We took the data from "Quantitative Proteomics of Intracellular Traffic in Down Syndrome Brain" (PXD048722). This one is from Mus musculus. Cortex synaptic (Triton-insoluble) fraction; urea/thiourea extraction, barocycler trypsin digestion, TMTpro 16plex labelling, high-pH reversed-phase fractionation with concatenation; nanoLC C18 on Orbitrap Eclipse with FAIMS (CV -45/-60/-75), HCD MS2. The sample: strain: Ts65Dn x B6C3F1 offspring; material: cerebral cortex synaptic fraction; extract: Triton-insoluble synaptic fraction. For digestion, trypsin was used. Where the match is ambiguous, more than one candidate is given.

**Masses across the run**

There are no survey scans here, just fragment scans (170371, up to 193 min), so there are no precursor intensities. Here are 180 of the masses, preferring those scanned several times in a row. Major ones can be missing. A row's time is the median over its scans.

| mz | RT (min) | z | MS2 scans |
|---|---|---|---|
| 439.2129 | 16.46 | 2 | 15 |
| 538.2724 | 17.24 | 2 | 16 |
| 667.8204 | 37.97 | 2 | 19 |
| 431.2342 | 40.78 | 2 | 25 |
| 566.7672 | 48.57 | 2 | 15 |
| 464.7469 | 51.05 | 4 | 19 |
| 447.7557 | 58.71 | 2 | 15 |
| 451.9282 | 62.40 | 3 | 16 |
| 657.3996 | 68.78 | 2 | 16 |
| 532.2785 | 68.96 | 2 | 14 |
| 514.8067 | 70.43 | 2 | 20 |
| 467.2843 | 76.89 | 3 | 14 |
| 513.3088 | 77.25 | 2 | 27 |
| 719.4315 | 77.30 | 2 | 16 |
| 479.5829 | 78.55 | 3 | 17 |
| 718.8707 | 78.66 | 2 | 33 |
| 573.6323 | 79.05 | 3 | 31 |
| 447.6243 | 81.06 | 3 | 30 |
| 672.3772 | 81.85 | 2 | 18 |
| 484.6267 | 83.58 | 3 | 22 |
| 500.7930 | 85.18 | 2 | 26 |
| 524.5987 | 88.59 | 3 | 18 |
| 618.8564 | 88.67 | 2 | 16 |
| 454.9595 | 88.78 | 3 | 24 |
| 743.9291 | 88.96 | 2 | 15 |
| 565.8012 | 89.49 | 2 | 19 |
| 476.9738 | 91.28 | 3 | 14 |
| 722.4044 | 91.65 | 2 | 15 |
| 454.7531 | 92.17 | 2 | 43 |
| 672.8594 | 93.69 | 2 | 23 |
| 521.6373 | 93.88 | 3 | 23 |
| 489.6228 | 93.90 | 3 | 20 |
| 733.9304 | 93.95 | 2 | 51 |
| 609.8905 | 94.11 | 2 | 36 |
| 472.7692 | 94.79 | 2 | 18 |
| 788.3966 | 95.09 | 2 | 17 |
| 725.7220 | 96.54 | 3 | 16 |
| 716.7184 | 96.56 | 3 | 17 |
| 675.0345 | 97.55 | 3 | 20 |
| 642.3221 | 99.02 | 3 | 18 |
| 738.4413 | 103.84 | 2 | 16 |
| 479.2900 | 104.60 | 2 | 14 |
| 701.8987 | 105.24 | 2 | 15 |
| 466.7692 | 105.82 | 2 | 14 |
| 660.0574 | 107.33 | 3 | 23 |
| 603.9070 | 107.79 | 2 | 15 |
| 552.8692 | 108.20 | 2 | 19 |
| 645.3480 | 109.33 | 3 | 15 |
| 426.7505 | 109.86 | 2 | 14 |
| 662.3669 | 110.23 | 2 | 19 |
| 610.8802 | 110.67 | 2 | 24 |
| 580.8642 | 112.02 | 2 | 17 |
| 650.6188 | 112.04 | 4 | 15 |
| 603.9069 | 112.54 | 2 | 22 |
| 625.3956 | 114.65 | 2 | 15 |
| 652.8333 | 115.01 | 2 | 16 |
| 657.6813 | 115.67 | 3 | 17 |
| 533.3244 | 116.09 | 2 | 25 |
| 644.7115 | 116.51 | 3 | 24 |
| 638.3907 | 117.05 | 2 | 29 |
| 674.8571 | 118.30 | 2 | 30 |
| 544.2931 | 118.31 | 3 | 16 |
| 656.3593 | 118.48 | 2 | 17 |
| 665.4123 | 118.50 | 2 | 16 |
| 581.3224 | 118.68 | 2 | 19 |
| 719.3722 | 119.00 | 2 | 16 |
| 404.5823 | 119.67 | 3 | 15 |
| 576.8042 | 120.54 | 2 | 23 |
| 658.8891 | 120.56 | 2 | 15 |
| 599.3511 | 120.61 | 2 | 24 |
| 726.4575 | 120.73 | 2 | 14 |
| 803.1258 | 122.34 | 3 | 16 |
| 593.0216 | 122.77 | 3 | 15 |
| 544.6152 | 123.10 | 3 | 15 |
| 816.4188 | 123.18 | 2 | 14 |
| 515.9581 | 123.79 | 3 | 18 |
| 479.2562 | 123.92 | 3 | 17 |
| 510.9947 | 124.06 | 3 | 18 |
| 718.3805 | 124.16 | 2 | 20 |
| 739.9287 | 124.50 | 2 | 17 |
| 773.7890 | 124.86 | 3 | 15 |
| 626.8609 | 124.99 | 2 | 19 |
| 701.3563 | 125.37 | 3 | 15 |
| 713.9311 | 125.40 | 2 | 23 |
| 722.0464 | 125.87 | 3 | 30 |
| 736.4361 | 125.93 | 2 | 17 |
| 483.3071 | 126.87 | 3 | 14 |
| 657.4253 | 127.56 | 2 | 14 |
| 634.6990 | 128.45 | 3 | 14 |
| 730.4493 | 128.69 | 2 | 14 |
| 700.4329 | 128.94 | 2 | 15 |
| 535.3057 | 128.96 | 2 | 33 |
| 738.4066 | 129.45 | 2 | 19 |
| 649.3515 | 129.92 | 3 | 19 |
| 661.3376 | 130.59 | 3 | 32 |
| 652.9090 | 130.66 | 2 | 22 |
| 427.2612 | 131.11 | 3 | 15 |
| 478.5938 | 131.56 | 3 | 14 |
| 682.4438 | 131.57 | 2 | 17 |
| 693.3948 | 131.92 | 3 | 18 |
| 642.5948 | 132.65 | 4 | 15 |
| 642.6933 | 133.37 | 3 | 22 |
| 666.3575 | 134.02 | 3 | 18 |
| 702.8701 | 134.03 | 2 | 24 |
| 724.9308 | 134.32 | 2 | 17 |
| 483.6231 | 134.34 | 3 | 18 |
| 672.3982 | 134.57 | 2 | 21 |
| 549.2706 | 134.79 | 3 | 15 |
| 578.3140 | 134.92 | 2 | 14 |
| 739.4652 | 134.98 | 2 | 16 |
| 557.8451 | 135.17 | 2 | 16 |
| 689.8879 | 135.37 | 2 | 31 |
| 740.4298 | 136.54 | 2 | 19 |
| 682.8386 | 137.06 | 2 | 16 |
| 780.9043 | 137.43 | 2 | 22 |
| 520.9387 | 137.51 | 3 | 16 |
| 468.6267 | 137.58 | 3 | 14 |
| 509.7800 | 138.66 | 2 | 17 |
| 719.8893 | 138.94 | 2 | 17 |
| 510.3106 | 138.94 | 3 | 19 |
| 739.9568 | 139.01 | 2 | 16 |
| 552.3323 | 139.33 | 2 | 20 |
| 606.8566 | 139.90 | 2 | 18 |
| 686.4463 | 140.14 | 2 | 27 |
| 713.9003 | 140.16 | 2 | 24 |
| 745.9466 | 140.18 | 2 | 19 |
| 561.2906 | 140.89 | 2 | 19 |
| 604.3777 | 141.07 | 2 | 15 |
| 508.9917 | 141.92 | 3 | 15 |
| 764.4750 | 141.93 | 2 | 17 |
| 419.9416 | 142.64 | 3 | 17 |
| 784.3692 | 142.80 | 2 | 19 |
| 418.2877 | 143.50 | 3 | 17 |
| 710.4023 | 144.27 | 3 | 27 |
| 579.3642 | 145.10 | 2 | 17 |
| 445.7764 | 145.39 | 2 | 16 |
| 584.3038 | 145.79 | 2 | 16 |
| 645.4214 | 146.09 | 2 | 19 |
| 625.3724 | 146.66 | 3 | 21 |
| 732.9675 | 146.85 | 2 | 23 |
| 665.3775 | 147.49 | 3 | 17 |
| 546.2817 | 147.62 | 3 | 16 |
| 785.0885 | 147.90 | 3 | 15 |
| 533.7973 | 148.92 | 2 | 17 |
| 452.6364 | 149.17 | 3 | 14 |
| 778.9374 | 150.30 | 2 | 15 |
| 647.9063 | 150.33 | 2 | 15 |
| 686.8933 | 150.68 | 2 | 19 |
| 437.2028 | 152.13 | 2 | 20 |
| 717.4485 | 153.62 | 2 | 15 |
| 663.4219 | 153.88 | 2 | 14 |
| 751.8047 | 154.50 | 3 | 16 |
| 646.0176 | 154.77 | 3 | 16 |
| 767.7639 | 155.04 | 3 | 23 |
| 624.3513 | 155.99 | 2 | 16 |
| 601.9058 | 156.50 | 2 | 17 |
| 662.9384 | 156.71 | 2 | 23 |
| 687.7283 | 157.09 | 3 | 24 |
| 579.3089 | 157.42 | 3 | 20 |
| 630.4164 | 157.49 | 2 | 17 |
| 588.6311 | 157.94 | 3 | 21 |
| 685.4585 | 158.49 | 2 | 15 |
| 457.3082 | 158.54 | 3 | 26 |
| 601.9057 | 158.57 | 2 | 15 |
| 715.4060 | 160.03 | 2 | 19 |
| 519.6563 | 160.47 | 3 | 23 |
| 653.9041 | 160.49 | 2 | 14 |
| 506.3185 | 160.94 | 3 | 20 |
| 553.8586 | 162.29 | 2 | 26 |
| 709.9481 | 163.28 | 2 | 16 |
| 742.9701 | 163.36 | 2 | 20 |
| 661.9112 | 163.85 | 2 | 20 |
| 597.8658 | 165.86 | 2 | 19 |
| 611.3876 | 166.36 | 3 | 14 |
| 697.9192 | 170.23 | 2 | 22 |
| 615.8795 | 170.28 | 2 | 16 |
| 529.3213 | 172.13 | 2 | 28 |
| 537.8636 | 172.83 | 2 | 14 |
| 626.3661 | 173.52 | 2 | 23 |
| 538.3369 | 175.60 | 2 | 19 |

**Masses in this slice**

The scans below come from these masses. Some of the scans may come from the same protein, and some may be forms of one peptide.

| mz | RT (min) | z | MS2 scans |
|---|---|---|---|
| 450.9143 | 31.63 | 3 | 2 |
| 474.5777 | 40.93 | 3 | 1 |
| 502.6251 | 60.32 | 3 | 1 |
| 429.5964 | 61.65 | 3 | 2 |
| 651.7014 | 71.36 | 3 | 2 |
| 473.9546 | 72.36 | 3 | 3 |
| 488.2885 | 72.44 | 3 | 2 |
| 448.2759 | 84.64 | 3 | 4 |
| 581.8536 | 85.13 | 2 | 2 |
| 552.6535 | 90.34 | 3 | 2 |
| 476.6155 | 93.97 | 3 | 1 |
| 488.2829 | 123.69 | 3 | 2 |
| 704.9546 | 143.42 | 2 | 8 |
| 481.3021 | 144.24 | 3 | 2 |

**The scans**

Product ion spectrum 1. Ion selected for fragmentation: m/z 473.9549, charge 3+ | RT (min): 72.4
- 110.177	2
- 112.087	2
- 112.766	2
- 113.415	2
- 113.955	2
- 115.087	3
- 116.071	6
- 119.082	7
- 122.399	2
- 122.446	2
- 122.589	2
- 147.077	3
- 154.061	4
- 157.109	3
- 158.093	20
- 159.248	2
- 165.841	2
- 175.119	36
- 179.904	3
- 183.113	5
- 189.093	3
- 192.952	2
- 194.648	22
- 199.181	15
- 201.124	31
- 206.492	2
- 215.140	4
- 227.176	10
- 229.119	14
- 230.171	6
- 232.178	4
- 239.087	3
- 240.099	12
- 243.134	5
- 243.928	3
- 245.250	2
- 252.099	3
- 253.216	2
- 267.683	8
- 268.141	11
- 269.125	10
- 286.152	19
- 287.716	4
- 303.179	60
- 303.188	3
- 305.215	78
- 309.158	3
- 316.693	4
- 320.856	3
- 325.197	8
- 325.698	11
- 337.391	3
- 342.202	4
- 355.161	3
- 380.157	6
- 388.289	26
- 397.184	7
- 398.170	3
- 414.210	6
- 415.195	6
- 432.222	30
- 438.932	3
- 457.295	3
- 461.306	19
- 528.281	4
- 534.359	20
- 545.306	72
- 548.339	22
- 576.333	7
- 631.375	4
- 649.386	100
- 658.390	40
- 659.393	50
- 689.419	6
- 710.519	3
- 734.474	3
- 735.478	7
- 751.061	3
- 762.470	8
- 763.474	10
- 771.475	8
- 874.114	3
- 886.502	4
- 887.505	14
Fragment matches:
y1 +R: 175.119
y2 +Q: 303.179
y3 +E: 432.222
y4 +I: 545.306
y5 +I: 658.390
y6 +L: 771.475
y7 +D: 886.502
b2 +TK[TMTpro]: 534.359
b2++: 267.683
b3 +D: 649.386
b3++: 325.197
b4 +L: 762.470
y1-H2O: 157.109
y1-NH3: 158.093
y2-NH3: 286.152
y3-H2O: 414.210
y3-NH3: 415.195
y4-NH3: 528.281
b3-H2O: 631.375
a4: 734.474
int. LI-CO: 199.181
int. DL-CO: 201.124
int. IE-CO: 215.140
int. LI: 227.176
int. DL: 229.119
int. IE: 243.134
int. DLI: 342.202
int. K[TMTpro]D: 548.339
imm R-NH3: 112.087
cleaved tag: 305.215
Top candidate: TK[TMTpro]DLIIEQR
Confidence: confident

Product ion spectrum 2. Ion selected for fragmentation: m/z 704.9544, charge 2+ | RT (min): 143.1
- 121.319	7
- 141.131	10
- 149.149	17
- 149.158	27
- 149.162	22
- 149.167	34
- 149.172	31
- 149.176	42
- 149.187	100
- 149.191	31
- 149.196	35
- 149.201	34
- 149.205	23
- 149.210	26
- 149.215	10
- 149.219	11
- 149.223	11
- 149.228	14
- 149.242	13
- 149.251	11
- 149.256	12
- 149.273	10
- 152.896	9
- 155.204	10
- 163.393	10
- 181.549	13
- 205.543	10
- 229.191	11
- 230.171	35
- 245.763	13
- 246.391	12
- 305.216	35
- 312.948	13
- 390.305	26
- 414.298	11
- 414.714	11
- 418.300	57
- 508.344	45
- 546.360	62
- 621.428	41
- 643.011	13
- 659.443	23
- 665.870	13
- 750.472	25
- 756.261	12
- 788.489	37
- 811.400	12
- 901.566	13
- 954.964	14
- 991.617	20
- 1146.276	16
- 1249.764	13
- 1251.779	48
Fragment matches:
y2 +GK[TMTpro]: 508.344
y3 +L: 621.428
y4 +E: 750.472
y6 +QI: 991.617
b1 +[TMTpro]-L: 418.300
b2 +Q: 546.360
b3 +I: 659.443
b4 +E: 788.489
b5 +L: 901.566
a1: 390.305
cleaved tag: 305.216
Top candidate: [TMTpro]-LQIELGK[TMTpro]
Confidence: tentative
Next best: [TMTpro]-LQIEIGK[TMTpro] [tentative]

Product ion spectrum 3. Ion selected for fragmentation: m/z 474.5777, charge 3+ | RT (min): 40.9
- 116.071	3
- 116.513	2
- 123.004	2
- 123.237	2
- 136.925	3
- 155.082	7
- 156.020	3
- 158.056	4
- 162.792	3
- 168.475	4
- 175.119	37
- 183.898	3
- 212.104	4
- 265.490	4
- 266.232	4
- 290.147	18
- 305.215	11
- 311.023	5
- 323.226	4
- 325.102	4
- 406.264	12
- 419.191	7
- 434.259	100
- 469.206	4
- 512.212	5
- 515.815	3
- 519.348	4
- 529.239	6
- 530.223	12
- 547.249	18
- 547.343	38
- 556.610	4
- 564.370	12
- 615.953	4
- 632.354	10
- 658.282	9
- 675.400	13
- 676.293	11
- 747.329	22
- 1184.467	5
Fragment matches:
y1 +R: 175.119
y2 +D: 290.147
y3 +E: 419.191
y4 +Q: 547.249
y5 +E: 676.293
y6 +A: 747.329
b1 +[TMTpro]-E: 434.259
b2 +L: 547.343
b3 +Q: 675.400
y4-H2O: 529.239
y4-NH3: 530.223
y5-H2O: 658.282
a1: 406.264
a2: 519.348
cleaved tag: 305.215
Top candidate: [TMTpro]-ELQAEQEDR
Confidence: confident

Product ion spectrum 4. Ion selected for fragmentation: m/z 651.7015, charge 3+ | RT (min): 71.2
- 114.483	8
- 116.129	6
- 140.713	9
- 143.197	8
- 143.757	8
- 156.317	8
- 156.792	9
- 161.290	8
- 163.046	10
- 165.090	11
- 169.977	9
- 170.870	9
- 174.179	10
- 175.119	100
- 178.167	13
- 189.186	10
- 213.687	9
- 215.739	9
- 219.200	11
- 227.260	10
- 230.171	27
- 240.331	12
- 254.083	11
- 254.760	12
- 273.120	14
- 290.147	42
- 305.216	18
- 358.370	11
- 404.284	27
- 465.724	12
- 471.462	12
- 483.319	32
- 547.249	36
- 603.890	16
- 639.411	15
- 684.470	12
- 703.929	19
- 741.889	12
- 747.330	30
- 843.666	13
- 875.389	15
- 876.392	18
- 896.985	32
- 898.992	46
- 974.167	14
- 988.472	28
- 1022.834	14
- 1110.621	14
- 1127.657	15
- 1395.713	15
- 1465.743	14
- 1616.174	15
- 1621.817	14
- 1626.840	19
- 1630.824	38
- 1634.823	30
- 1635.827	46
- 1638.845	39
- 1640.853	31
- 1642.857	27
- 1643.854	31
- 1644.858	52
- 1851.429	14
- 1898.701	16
Against scan 3, this peptide measures about 531.37 Da heavier. The peaks in common include scan 3's y1, y2, y4 and y6.
Fragment matches:
y1 +R: 175.119
y2 +D: 290.147
y4 +QE: 547.249
y6 +AE: 747.330
y7 +Q: 875.389
y8 +L: 988.472
b1 +[TMTpro]-V: 404.284
b3++ +K[TMTpro]E: 483.319
b5++ +LQ: 603.890
b6++ +A: 639.411
b7++ +E: 703.929
y2-NH3: 273.120
cleaved tag: 305.216
Top candidate: [TMTpro]-VK[TMTpro]ELQAEQEDR
Confidence: confident

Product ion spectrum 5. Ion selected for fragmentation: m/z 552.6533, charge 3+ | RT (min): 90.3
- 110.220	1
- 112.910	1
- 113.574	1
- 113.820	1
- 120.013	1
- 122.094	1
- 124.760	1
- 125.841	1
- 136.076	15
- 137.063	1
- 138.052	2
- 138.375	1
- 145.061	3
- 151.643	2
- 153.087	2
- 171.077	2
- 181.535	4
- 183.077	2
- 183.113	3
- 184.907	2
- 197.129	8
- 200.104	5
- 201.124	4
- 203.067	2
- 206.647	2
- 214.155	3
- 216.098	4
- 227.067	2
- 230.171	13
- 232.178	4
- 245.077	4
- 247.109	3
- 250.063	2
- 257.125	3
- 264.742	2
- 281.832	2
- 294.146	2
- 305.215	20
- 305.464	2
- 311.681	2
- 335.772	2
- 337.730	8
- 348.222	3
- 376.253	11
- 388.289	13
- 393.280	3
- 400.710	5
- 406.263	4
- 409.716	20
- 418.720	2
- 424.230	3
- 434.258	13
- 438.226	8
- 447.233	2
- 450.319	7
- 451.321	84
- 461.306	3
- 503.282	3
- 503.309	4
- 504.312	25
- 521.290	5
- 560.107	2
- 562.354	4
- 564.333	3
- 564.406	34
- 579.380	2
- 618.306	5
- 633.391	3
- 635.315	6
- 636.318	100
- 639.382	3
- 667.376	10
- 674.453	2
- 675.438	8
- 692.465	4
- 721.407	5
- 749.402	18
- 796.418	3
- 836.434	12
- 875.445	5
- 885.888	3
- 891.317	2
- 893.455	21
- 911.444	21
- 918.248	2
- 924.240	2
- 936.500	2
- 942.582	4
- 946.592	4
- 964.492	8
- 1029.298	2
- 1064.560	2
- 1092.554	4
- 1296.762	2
Fragment matches:
y1 +K[TMTpro]: 451.321
y2 +I: 564.406
y3 +Q: 692.465
b1 +[TMTpro]-E: 434.258
b2 +S: 521.290
b3 +D: 636.318
b4 +L: 749.402
b5 +S: 836.434
b6 +G: 893.455
b7 +A: 964.492
b8 +Q: 1092.554
y3-H2O: 674.453
y3-NH3: 675.438
b2-H2O: 503.282
b3-H2O: 618.306
b6-H2O: 875.445
a1: 406.263
a4: 721.407
a7: 936.500
a8: 1064.560
int. SG: 145.061
int. LS-H2O: 183.113
int. AQ: 200.104
int. LS: 201.124
int. SD: 203.067
int. SGA: 216.098
int. GAQ: 257.125
cleaved tag: 305.215
Top candidate: [TMTpro]-ESDLSGAQIK[TMTpro]
Confidence: confident

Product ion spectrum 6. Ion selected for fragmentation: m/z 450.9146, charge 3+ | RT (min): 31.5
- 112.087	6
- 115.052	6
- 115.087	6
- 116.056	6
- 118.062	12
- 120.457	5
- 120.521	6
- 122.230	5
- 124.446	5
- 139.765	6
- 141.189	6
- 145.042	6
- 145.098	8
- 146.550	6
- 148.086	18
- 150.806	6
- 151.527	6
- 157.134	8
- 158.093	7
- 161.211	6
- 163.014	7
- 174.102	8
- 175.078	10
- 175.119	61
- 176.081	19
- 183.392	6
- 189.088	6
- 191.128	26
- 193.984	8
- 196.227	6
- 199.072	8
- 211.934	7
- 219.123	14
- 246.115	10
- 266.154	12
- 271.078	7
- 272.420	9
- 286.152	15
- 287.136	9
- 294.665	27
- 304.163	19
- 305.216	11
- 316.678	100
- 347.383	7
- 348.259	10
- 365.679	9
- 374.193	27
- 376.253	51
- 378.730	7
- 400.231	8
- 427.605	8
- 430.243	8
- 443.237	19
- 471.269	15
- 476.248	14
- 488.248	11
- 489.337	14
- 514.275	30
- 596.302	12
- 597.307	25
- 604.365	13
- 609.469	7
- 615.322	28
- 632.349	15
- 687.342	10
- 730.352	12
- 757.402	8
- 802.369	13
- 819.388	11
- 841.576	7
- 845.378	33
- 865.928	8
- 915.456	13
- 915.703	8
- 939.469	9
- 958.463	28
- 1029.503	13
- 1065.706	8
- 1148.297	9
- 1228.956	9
Fragment matches:
y1 +R: 175.119
y2 +E: 304.163
y4++ +AR: 266.154
y5 +T: 632.349
y5++: 316.678
y6++ +D: 374.193
y8++ +LD: 488.248
b1 +[TMTpro]-A: 376.253
b2 +L: 489.337
b3 +D: 604.365
y1-NH3: 158.093
y2-H2O: 286.152
y2-NH3: 287.136
y3-NH3: 443.237
y4-NH3: 514.275
y5-NH3: 615.322
y6-NH3: 730.352
y6-NH3++: 365.679
y7-NH3: 845.378
y8-NH3: 958.463
a1: 348.259
imm R-NH3: 112.087
cleaved tag: 305.216
Top candidate: [TMTpro]-ALDDTARER
Confidence: confident

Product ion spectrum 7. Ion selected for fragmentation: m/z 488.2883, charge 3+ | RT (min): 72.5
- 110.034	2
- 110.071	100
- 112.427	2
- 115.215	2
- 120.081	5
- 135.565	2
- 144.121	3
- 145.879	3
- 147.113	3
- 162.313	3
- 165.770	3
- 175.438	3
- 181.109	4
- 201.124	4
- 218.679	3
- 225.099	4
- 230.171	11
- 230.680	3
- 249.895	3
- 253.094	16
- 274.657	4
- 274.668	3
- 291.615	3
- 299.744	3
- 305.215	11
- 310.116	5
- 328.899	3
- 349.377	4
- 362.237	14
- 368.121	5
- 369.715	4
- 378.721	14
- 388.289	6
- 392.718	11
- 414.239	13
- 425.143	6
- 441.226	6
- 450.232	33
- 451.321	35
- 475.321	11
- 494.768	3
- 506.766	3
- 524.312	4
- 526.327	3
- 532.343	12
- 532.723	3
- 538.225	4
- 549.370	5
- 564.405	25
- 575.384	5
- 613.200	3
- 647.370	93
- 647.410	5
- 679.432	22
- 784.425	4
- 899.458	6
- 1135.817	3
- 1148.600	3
Fragment matches:
y1 +K[TMTpro]: 451.321
y2 +L: 564.405
y3 +D: 679.432
y6++ +GDH: 494.768
b1 +[TMTpro]-G: 362.237
b2 +L: 475.321
b3 +G: 532.343
b4 +D: 647.370
b5 +H: 784.425
b5++: 392.718
b6 +D: 899.458
b6++: 450.232
b6-H2O++: 441.226
int. DH-CO: 225.099
int. DH: 253.094
int. GDH: 310.116
int. DHD: 368.121
int. GDHD: 425.143
imm H: 110.071
cleaved tag: 305.215
Top candidate: [TMTpro]-GLGDHDLK[TMTpro]
Confidence: confident

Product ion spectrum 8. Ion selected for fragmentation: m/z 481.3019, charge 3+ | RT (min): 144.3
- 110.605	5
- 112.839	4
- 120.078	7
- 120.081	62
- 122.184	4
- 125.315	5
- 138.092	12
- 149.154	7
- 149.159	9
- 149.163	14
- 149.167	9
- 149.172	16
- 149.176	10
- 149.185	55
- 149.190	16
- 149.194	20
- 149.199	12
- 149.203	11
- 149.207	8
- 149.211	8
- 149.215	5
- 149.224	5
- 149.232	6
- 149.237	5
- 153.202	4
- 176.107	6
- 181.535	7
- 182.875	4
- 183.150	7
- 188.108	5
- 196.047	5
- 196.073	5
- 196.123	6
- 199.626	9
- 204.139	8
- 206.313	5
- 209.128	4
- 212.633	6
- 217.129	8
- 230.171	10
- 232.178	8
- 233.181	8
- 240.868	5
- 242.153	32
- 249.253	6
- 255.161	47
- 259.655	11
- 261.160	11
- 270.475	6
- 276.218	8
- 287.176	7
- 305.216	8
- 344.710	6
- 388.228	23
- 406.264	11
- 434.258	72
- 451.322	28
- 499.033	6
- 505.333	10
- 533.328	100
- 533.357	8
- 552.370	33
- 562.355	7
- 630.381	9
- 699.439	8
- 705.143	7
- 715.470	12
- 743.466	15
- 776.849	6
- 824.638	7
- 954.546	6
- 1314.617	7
Fragment matches:
y1 +K[TMTpro]: 451.322
y2 +T: 552.370
y3 +F: 699.439
b1 +[TMTpro]-E: 434.258
b2 +V: 533.328
b3 +P: 630.381
b4 +I: 743.466
a1: 406.264
a2: 505.333
a4: 715.470
imm F: 120.081
cleaved tag: 305.216
Top candidate: [TMTpro]-EVPIFTK[TMTpro]
Confidence: confident

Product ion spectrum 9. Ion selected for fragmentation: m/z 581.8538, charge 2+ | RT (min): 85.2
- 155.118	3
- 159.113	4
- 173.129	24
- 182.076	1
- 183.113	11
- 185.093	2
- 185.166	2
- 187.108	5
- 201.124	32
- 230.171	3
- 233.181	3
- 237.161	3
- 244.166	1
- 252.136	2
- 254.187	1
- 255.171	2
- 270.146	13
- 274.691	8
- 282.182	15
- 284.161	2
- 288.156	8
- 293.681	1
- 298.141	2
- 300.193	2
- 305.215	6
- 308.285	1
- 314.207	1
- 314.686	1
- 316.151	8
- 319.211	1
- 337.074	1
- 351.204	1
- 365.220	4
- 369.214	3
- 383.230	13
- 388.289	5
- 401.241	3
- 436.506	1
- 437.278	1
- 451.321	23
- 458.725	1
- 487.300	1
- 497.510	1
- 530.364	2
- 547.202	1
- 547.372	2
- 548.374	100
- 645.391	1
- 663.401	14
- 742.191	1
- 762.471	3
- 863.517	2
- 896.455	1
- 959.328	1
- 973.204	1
Fragment matches:
y1 +K[TMTpro]: 451.321
y2 +P: 548.374
y3 +D: 663.401
y4 +V: 762.471
y5 +T: 863.517
b2 +LS: 201.124
b3 +V: 300.193
b4 +T: 401.241
y2-H2O: 530.364
y3-H2O: 645.391
b2-H2O: 183.113
b3-H2O: 282.182
b4-H2O: 383.230
a2: 173.129
int. SV-CO: 159.113
int. SV: 187.108
int. SVT-H2O: 270.146
int. SVT: 288.156
int. TVD-H2O: 298.141
int. TVD: 316.151
cleaved tag: 305.215
Top candidate: LSVTVDPK[TMTpro]
Confidence: confident

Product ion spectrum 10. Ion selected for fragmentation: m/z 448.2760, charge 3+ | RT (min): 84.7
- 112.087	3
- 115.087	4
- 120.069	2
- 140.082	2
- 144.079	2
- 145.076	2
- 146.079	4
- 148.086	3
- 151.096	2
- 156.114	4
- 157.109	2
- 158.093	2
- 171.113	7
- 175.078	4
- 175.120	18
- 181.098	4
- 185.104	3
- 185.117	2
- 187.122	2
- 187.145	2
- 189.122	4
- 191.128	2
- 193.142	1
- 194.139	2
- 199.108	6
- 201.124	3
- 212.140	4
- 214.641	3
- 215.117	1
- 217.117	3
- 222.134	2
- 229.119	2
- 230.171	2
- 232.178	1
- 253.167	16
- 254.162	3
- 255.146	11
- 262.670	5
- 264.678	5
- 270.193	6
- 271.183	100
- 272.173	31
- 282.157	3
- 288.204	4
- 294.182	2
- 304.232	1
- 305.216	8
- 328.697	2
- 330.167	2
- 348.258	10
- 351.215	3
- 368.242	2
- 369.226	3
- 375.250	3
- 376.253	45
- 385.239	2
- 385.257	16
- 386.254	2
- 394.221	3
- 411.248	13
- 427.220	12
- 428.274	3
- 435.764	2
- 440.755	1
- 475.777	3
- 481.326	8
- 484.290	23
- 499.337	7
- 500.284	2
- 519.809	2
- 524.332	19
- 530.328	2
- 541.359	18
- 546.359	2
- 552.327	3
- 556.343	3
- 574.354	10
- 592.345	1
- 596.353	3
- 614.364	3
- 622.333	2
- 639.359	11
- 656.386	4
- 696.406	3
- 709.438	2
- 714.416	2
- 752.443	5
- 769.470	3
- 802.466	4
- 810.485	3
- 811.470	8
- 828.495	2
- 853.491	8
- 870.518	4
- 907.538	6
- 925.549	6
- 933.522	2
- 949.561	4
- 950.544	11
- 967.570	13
Fragment matches:
y1 +R: 175.120
y2 +P: 272.173
y3 +R: 428.274
y3++: 214.641
y4 +I: 541.359
y4++: 271.183
y5 +D: 656.386
y5++: 328.697
y6 +I: 769.470
y6++: 385.239
y7 +T: 870.518
y7++: 435.764
y8 +P: 967.570
y8++: 484.290
b1 +[TMTpro]-A: 376.253
b3 +PT: 574.354
b5 +ID: 802.466
y1-H2O: 157.109
y1-NH3: 158.093
y2-H2O: 254.162
y2-NH3: 255.146
y3-NH3: 411.248
y4-NH3: 524.332
y4-NH3++: 262.670
y5-NH3: 639.359
y6-NH3: 752.443
y7-NH3: 853.491
y8-H2O: 949.561
y8-NH3: 950.544
y8-NH3++: 475.777
b3-H2O: 556.343
a1: 348.258
a3: 546.359
int. PT-CO: 171.113
int. PT-H2O: 181.098
int. PT: 199.108
int. ID-CO: 201.124
int. ID: 229.119
int. IR: 270.193
int. TID: 330.167
int. PTID: 427.220
int. PTIDIR: 696.406
imm R-NH3: 112.087
cleaved tag: 305.216
Top candidate: [TMTpro]-APTIDIRPR
Confidence: confident

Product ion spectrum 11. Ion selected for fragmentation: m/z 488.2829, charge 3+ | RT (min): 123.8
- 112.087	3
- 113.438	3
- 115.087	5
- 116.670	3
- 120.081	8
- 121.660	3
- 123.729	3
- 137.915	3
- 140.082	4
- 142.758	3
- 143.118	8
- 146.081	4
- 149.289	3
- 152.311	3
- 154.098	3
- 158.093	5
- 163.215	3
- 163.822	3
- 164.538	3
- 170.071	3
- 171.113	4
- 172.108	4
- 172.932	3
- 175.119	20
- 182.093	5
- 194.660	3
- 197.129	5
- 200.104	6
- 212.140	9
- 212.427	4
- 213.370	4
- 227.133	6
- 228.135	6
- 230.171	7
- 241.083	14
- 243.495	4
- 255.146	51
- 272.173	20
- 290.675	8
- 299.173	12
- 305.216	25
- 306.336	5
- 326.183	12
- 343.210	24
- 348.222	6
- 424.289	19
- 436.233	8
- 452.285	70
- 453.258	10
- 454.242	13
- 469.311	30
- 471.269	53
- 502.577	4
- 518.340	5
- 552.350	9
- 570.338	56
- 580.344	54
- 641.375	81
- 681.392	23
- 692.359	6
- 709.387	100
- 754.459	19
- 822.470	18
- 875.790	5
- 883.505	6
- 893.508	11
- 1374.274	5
Fragment matches:
y1 +R: 175.119
y2 +P: 272.173
y3 +A: 343.210
y3++: 172.108
y4 +Q: 471.269
y5 +V: 570.338
y6 +A: 641.375
y7 +L: 754.459
y8 +E: 883.505
b1 +[TMTpro]-F: 452.285
b2 +Q: 580.344
b3 +E: 709.387
b4 +L: 822.470
b5 +A: 893.508
y1-NH3: 158.093
y2-NH3: 255.146
y3-NH3: 326.183
y4-H2O: 453.258
y4-NH3: 454.242
b3-NH3: 692.359
a1: 424.289
a2: 552.350
a3: 681.392
int. AV-CO: 143.118
int. AV: 171.113
int. QA: 200.104
int. VQ: 228.135
int. AVQ: 299.173
imm R-NH3: 112.087
imm F: 120.081
cleaved tag: 305.216
Top candidate: [TMTpro]-FQELAVQAPR
Confidence: confident

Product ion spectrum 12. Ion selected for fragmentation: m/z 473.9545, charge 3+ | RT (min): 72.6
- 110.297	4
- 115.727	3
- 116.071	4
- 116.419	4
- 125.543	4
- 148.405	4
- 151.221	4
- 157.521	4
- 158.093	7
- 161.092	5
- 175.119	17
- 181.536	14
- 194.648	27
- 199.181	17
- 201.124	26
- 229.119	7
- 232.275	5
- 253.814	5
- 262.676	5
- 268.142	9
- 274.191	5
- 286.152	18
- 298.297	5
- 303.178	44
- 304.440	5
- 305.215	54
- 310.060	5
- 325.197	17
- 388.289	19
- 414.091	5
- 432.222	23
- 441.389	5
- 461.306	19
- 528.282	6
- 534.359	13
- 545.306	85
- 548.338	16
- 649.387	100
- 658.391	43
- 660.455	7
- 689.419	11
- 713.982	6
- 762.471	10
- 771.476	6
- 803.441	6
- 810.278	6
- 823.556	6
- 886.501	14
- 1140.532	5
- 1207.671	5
The same precursor as scan 1 and at about the same time. Shared peaks include that scan's b4, y1, y2, y3, y4, y5, y6 and y7.
Fragment matches:
y1 +R: 175.119
y2 +Q: 303.178
y3 +E: 432.222
y4 +I: 545.306
y5 +I: 658.391
y6 +L: 771.476
y7 +D: 886.501
b2 +TK[TMTpro]: 534.359
b3 +D: 649.387
b3++: 325.197
b4 +L: 762.471
y1-NH3: 158.093
y2-NH3: 286.152
y4-NH3: 528.282
int. DL-CO: 201.124
int. DL: 229.119
int. K[TMTpro]D: 548.338
cleaved tag: 305.215
Top candidate: TK[TMTpro]DLIIEQR
Confidence: confident

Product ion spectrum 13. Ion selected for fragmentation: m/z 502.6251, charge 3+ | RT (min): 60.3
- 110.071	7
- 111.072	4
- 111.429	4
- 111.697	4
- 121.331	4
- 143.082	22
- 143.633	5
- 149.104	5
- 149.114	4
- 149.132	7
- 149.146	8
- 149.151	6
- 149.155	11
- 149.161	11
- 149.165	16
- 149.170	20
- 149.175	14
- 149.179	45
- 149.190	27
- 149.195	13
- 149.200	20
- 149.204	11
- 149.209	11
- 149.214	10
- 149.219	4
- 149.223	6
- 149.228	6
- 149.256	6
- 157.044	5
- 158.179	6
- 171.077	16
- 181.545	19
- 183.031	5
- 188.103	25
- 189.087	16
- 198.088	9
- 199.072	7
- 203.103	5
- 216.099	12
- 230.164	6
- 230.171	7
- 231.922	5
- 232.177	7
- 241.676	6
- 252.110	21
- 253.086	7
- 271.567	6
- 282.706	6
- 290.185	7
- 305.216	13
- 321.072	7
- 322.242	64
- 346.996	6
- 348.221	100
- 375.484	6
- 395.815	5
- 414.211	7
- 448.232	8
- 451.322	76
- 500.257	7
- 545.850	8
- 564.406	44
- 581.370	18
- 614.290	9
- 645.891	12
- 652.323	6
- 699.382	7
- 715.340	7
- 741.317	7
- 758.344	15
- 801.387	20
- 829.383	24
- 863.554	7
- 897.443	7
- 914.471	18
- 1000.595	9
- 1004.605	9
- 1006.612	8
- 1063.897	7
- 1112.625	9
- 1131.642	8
Fragment matches:
y1 +K[TMTpro]: 451.322
y2 +L: 564.406
y2++: 282.706
y5 +DAI: 863.554
y7++ +AR: 545.850
y8++ +A: 581.370
y9++ +E: 645.891
b2 +NT: 216.099
b7: 758.344
b8 +A: 829.383
b2-H2O: 198.088
b2-NH3: 199.072
b7-NH3: 741.317
a2: 188.103
a8: 801.387
int. AARD: 414.211
cleaved tag: 305.216
Top candidate: NTEAARDAILK[TMTpro]
Confidence: confident

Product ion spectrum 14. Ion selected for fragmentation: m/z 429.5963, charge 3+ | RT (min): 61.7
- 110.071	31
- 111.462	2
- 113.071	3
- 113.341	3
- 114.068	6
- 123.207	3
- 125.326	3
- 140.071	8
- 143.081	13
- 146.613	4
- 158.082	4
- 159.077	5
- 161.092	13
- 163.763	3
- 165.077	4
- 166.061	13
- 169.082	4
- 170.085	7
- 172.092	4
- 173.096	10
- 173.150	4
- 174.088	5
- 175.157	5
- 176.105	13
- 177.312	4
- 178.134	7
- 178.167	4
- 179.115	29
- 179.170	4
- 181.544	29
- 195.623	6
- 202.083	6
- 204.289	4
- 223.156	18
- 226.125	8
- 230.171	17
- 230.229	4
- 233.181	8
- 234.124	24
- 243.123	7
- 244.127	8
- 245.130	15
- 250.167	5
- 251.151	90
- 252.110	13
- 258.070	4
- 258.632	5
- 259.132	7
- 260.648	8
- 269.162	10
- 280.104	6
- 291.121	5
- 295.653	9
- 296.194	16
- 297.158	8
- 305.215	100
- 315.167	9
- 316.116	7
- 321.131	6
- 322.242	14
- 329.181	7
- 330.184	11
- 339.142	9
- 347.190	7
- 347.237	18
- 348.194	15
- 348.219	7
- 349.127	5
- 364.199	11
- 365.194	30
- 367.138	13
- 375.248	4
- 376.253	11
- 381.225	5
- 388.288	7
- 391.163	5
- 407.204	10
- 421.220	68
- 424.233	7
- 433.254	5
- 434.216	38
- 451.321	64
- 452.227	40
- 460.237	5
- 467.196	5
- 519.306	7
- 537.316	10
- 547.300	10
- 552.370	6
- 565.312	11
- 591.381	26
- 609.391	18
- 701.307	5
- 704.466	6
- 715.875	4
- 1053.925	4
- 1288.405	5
Fragment matches:
y1 +K[TMTpro]: 451.321
y2 +T: 552.370
y3 +G: 609.391
b2 +LH: 251.151
b3 +N: 365.194
b4 +S: 452.227
b5 +L: 565.312
y3-H2O: 591.381
y3-H2O++: 296.194
y4-H2O: 704.466
b4-H2O: 434.216
b5-H2O: 547.300
a2: 223.156
a4: 424.233
a5: 537.316
int. NSL-H2O: 297.158
int. NSL: 315.167
int. HNS-H2O: 321.131
int. HNS: 339.142
imm H: 110.071
cleaved tag: 305.215
Top candidate: LHNSLIGTK[TMTpro]
Confidence: confident

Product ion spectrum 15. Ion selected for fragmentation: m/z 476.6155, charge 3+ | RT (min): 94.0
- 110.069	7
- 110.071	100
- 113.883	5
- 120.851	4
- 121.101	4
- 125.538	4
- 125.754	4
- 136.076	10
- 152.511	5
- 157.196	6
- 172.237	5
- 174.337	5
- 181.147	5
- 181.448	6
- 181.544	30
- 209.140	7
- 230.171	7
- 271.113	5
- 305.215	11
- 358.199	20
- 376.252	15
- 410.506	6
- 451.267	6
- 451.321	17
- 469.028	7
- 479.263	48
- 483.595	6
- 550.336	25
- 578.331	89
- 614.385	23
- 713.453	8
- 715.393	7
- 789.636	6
Fragment matches:
y1 +K[TMTpro]: 451.321
y2 +Y: 614.385
y3 +V: 713.453
b1 +[TMTpro]-A: 376.252
b2 +C: 479.263
b3 +V: 578.331
b4 +H: 715.393
b4++: 358.199
a2: 451.267
a3: 550.336
imm H: 110.071
imm Y: 136.076
cleaved tag: 305.215
Top candidate: [TMTpro]-ACVHVYK[TMTpro]
Confidence: confident

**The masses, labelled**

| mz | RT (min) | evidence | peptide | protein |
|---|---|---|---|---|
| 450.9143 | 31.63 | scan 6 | [TMTpro]-ALDDTARER | Lmnb1 |
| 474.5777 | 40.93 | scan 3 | [TMTpro]-ELQAEQEDR | Hdlbp |
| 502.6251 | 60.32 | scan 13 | NTEAARDAILK[TMTpro] | Hdlbp |
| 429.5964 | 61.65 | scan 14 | LHNSLIGTK[TMTpro] | Hdlbp |
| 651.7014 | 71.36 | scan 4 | [TMTpro]-VK[TMTpro]ELQAEQEDR | Hdlbp |
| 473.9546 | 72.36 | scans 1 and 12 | TK[TMTpro]DLIIEQR | Hdlbp |
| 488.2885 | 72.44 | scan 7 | [TMTpro]-GLGDHDLK[TMTpro] | Ppm1h |
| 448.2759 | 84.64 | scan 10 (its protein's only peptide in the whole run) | [TMTpro]-APTIDIRPR | Gabrg2 (rests on one peptide) |
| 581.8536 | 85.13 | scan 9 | LSVTVDPK[TMTpro] | Hdlbp |
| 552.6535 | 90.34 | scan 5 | [TMTpro]-ESDLSGAQIK[TMTpro] | Lmnb1 |
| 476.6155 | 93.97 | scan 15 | [TMTpro]-ACVHVYK[TMTpro] | Vps18 |
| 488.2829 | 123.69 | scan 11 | [TMTpro]-FQELAVQAPR | Lgi3 |
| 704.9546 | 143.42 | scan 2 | [TMTpro]-LQIELGK[TMTpro] (I or L uncertain) | Lmnb1 (or a close relative) |
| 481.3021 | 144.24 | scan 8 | [TMTpro]-EVPIFTK[TMTpro] | Vps18 |

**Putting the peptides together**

- Scans 1, 3, 4, 9, 12, 13 and 14: 6 peptides of Vigilin (Hdlbp, Q8VDJ3). These scans cover residues 509-517, 664-672, 1038-1048, 1055-1062 and 1109-1119 of its 1268 residues.
- Scans 2, 5 and 6: 3 peptides of Lamin-B1 (Lmnb1, P14733). These scans cover residues 93-101, 104-110 and 126-135 of its 588 residues. 1 of the peptides could also come from a close relative.
- Scans 8 and 15: 2 peptides of Vacuolar protein sorting-associated protein 18 homolog (Vps18, Q8R307). These scans cover residues 40-46 and 712-718 of its 973 residues.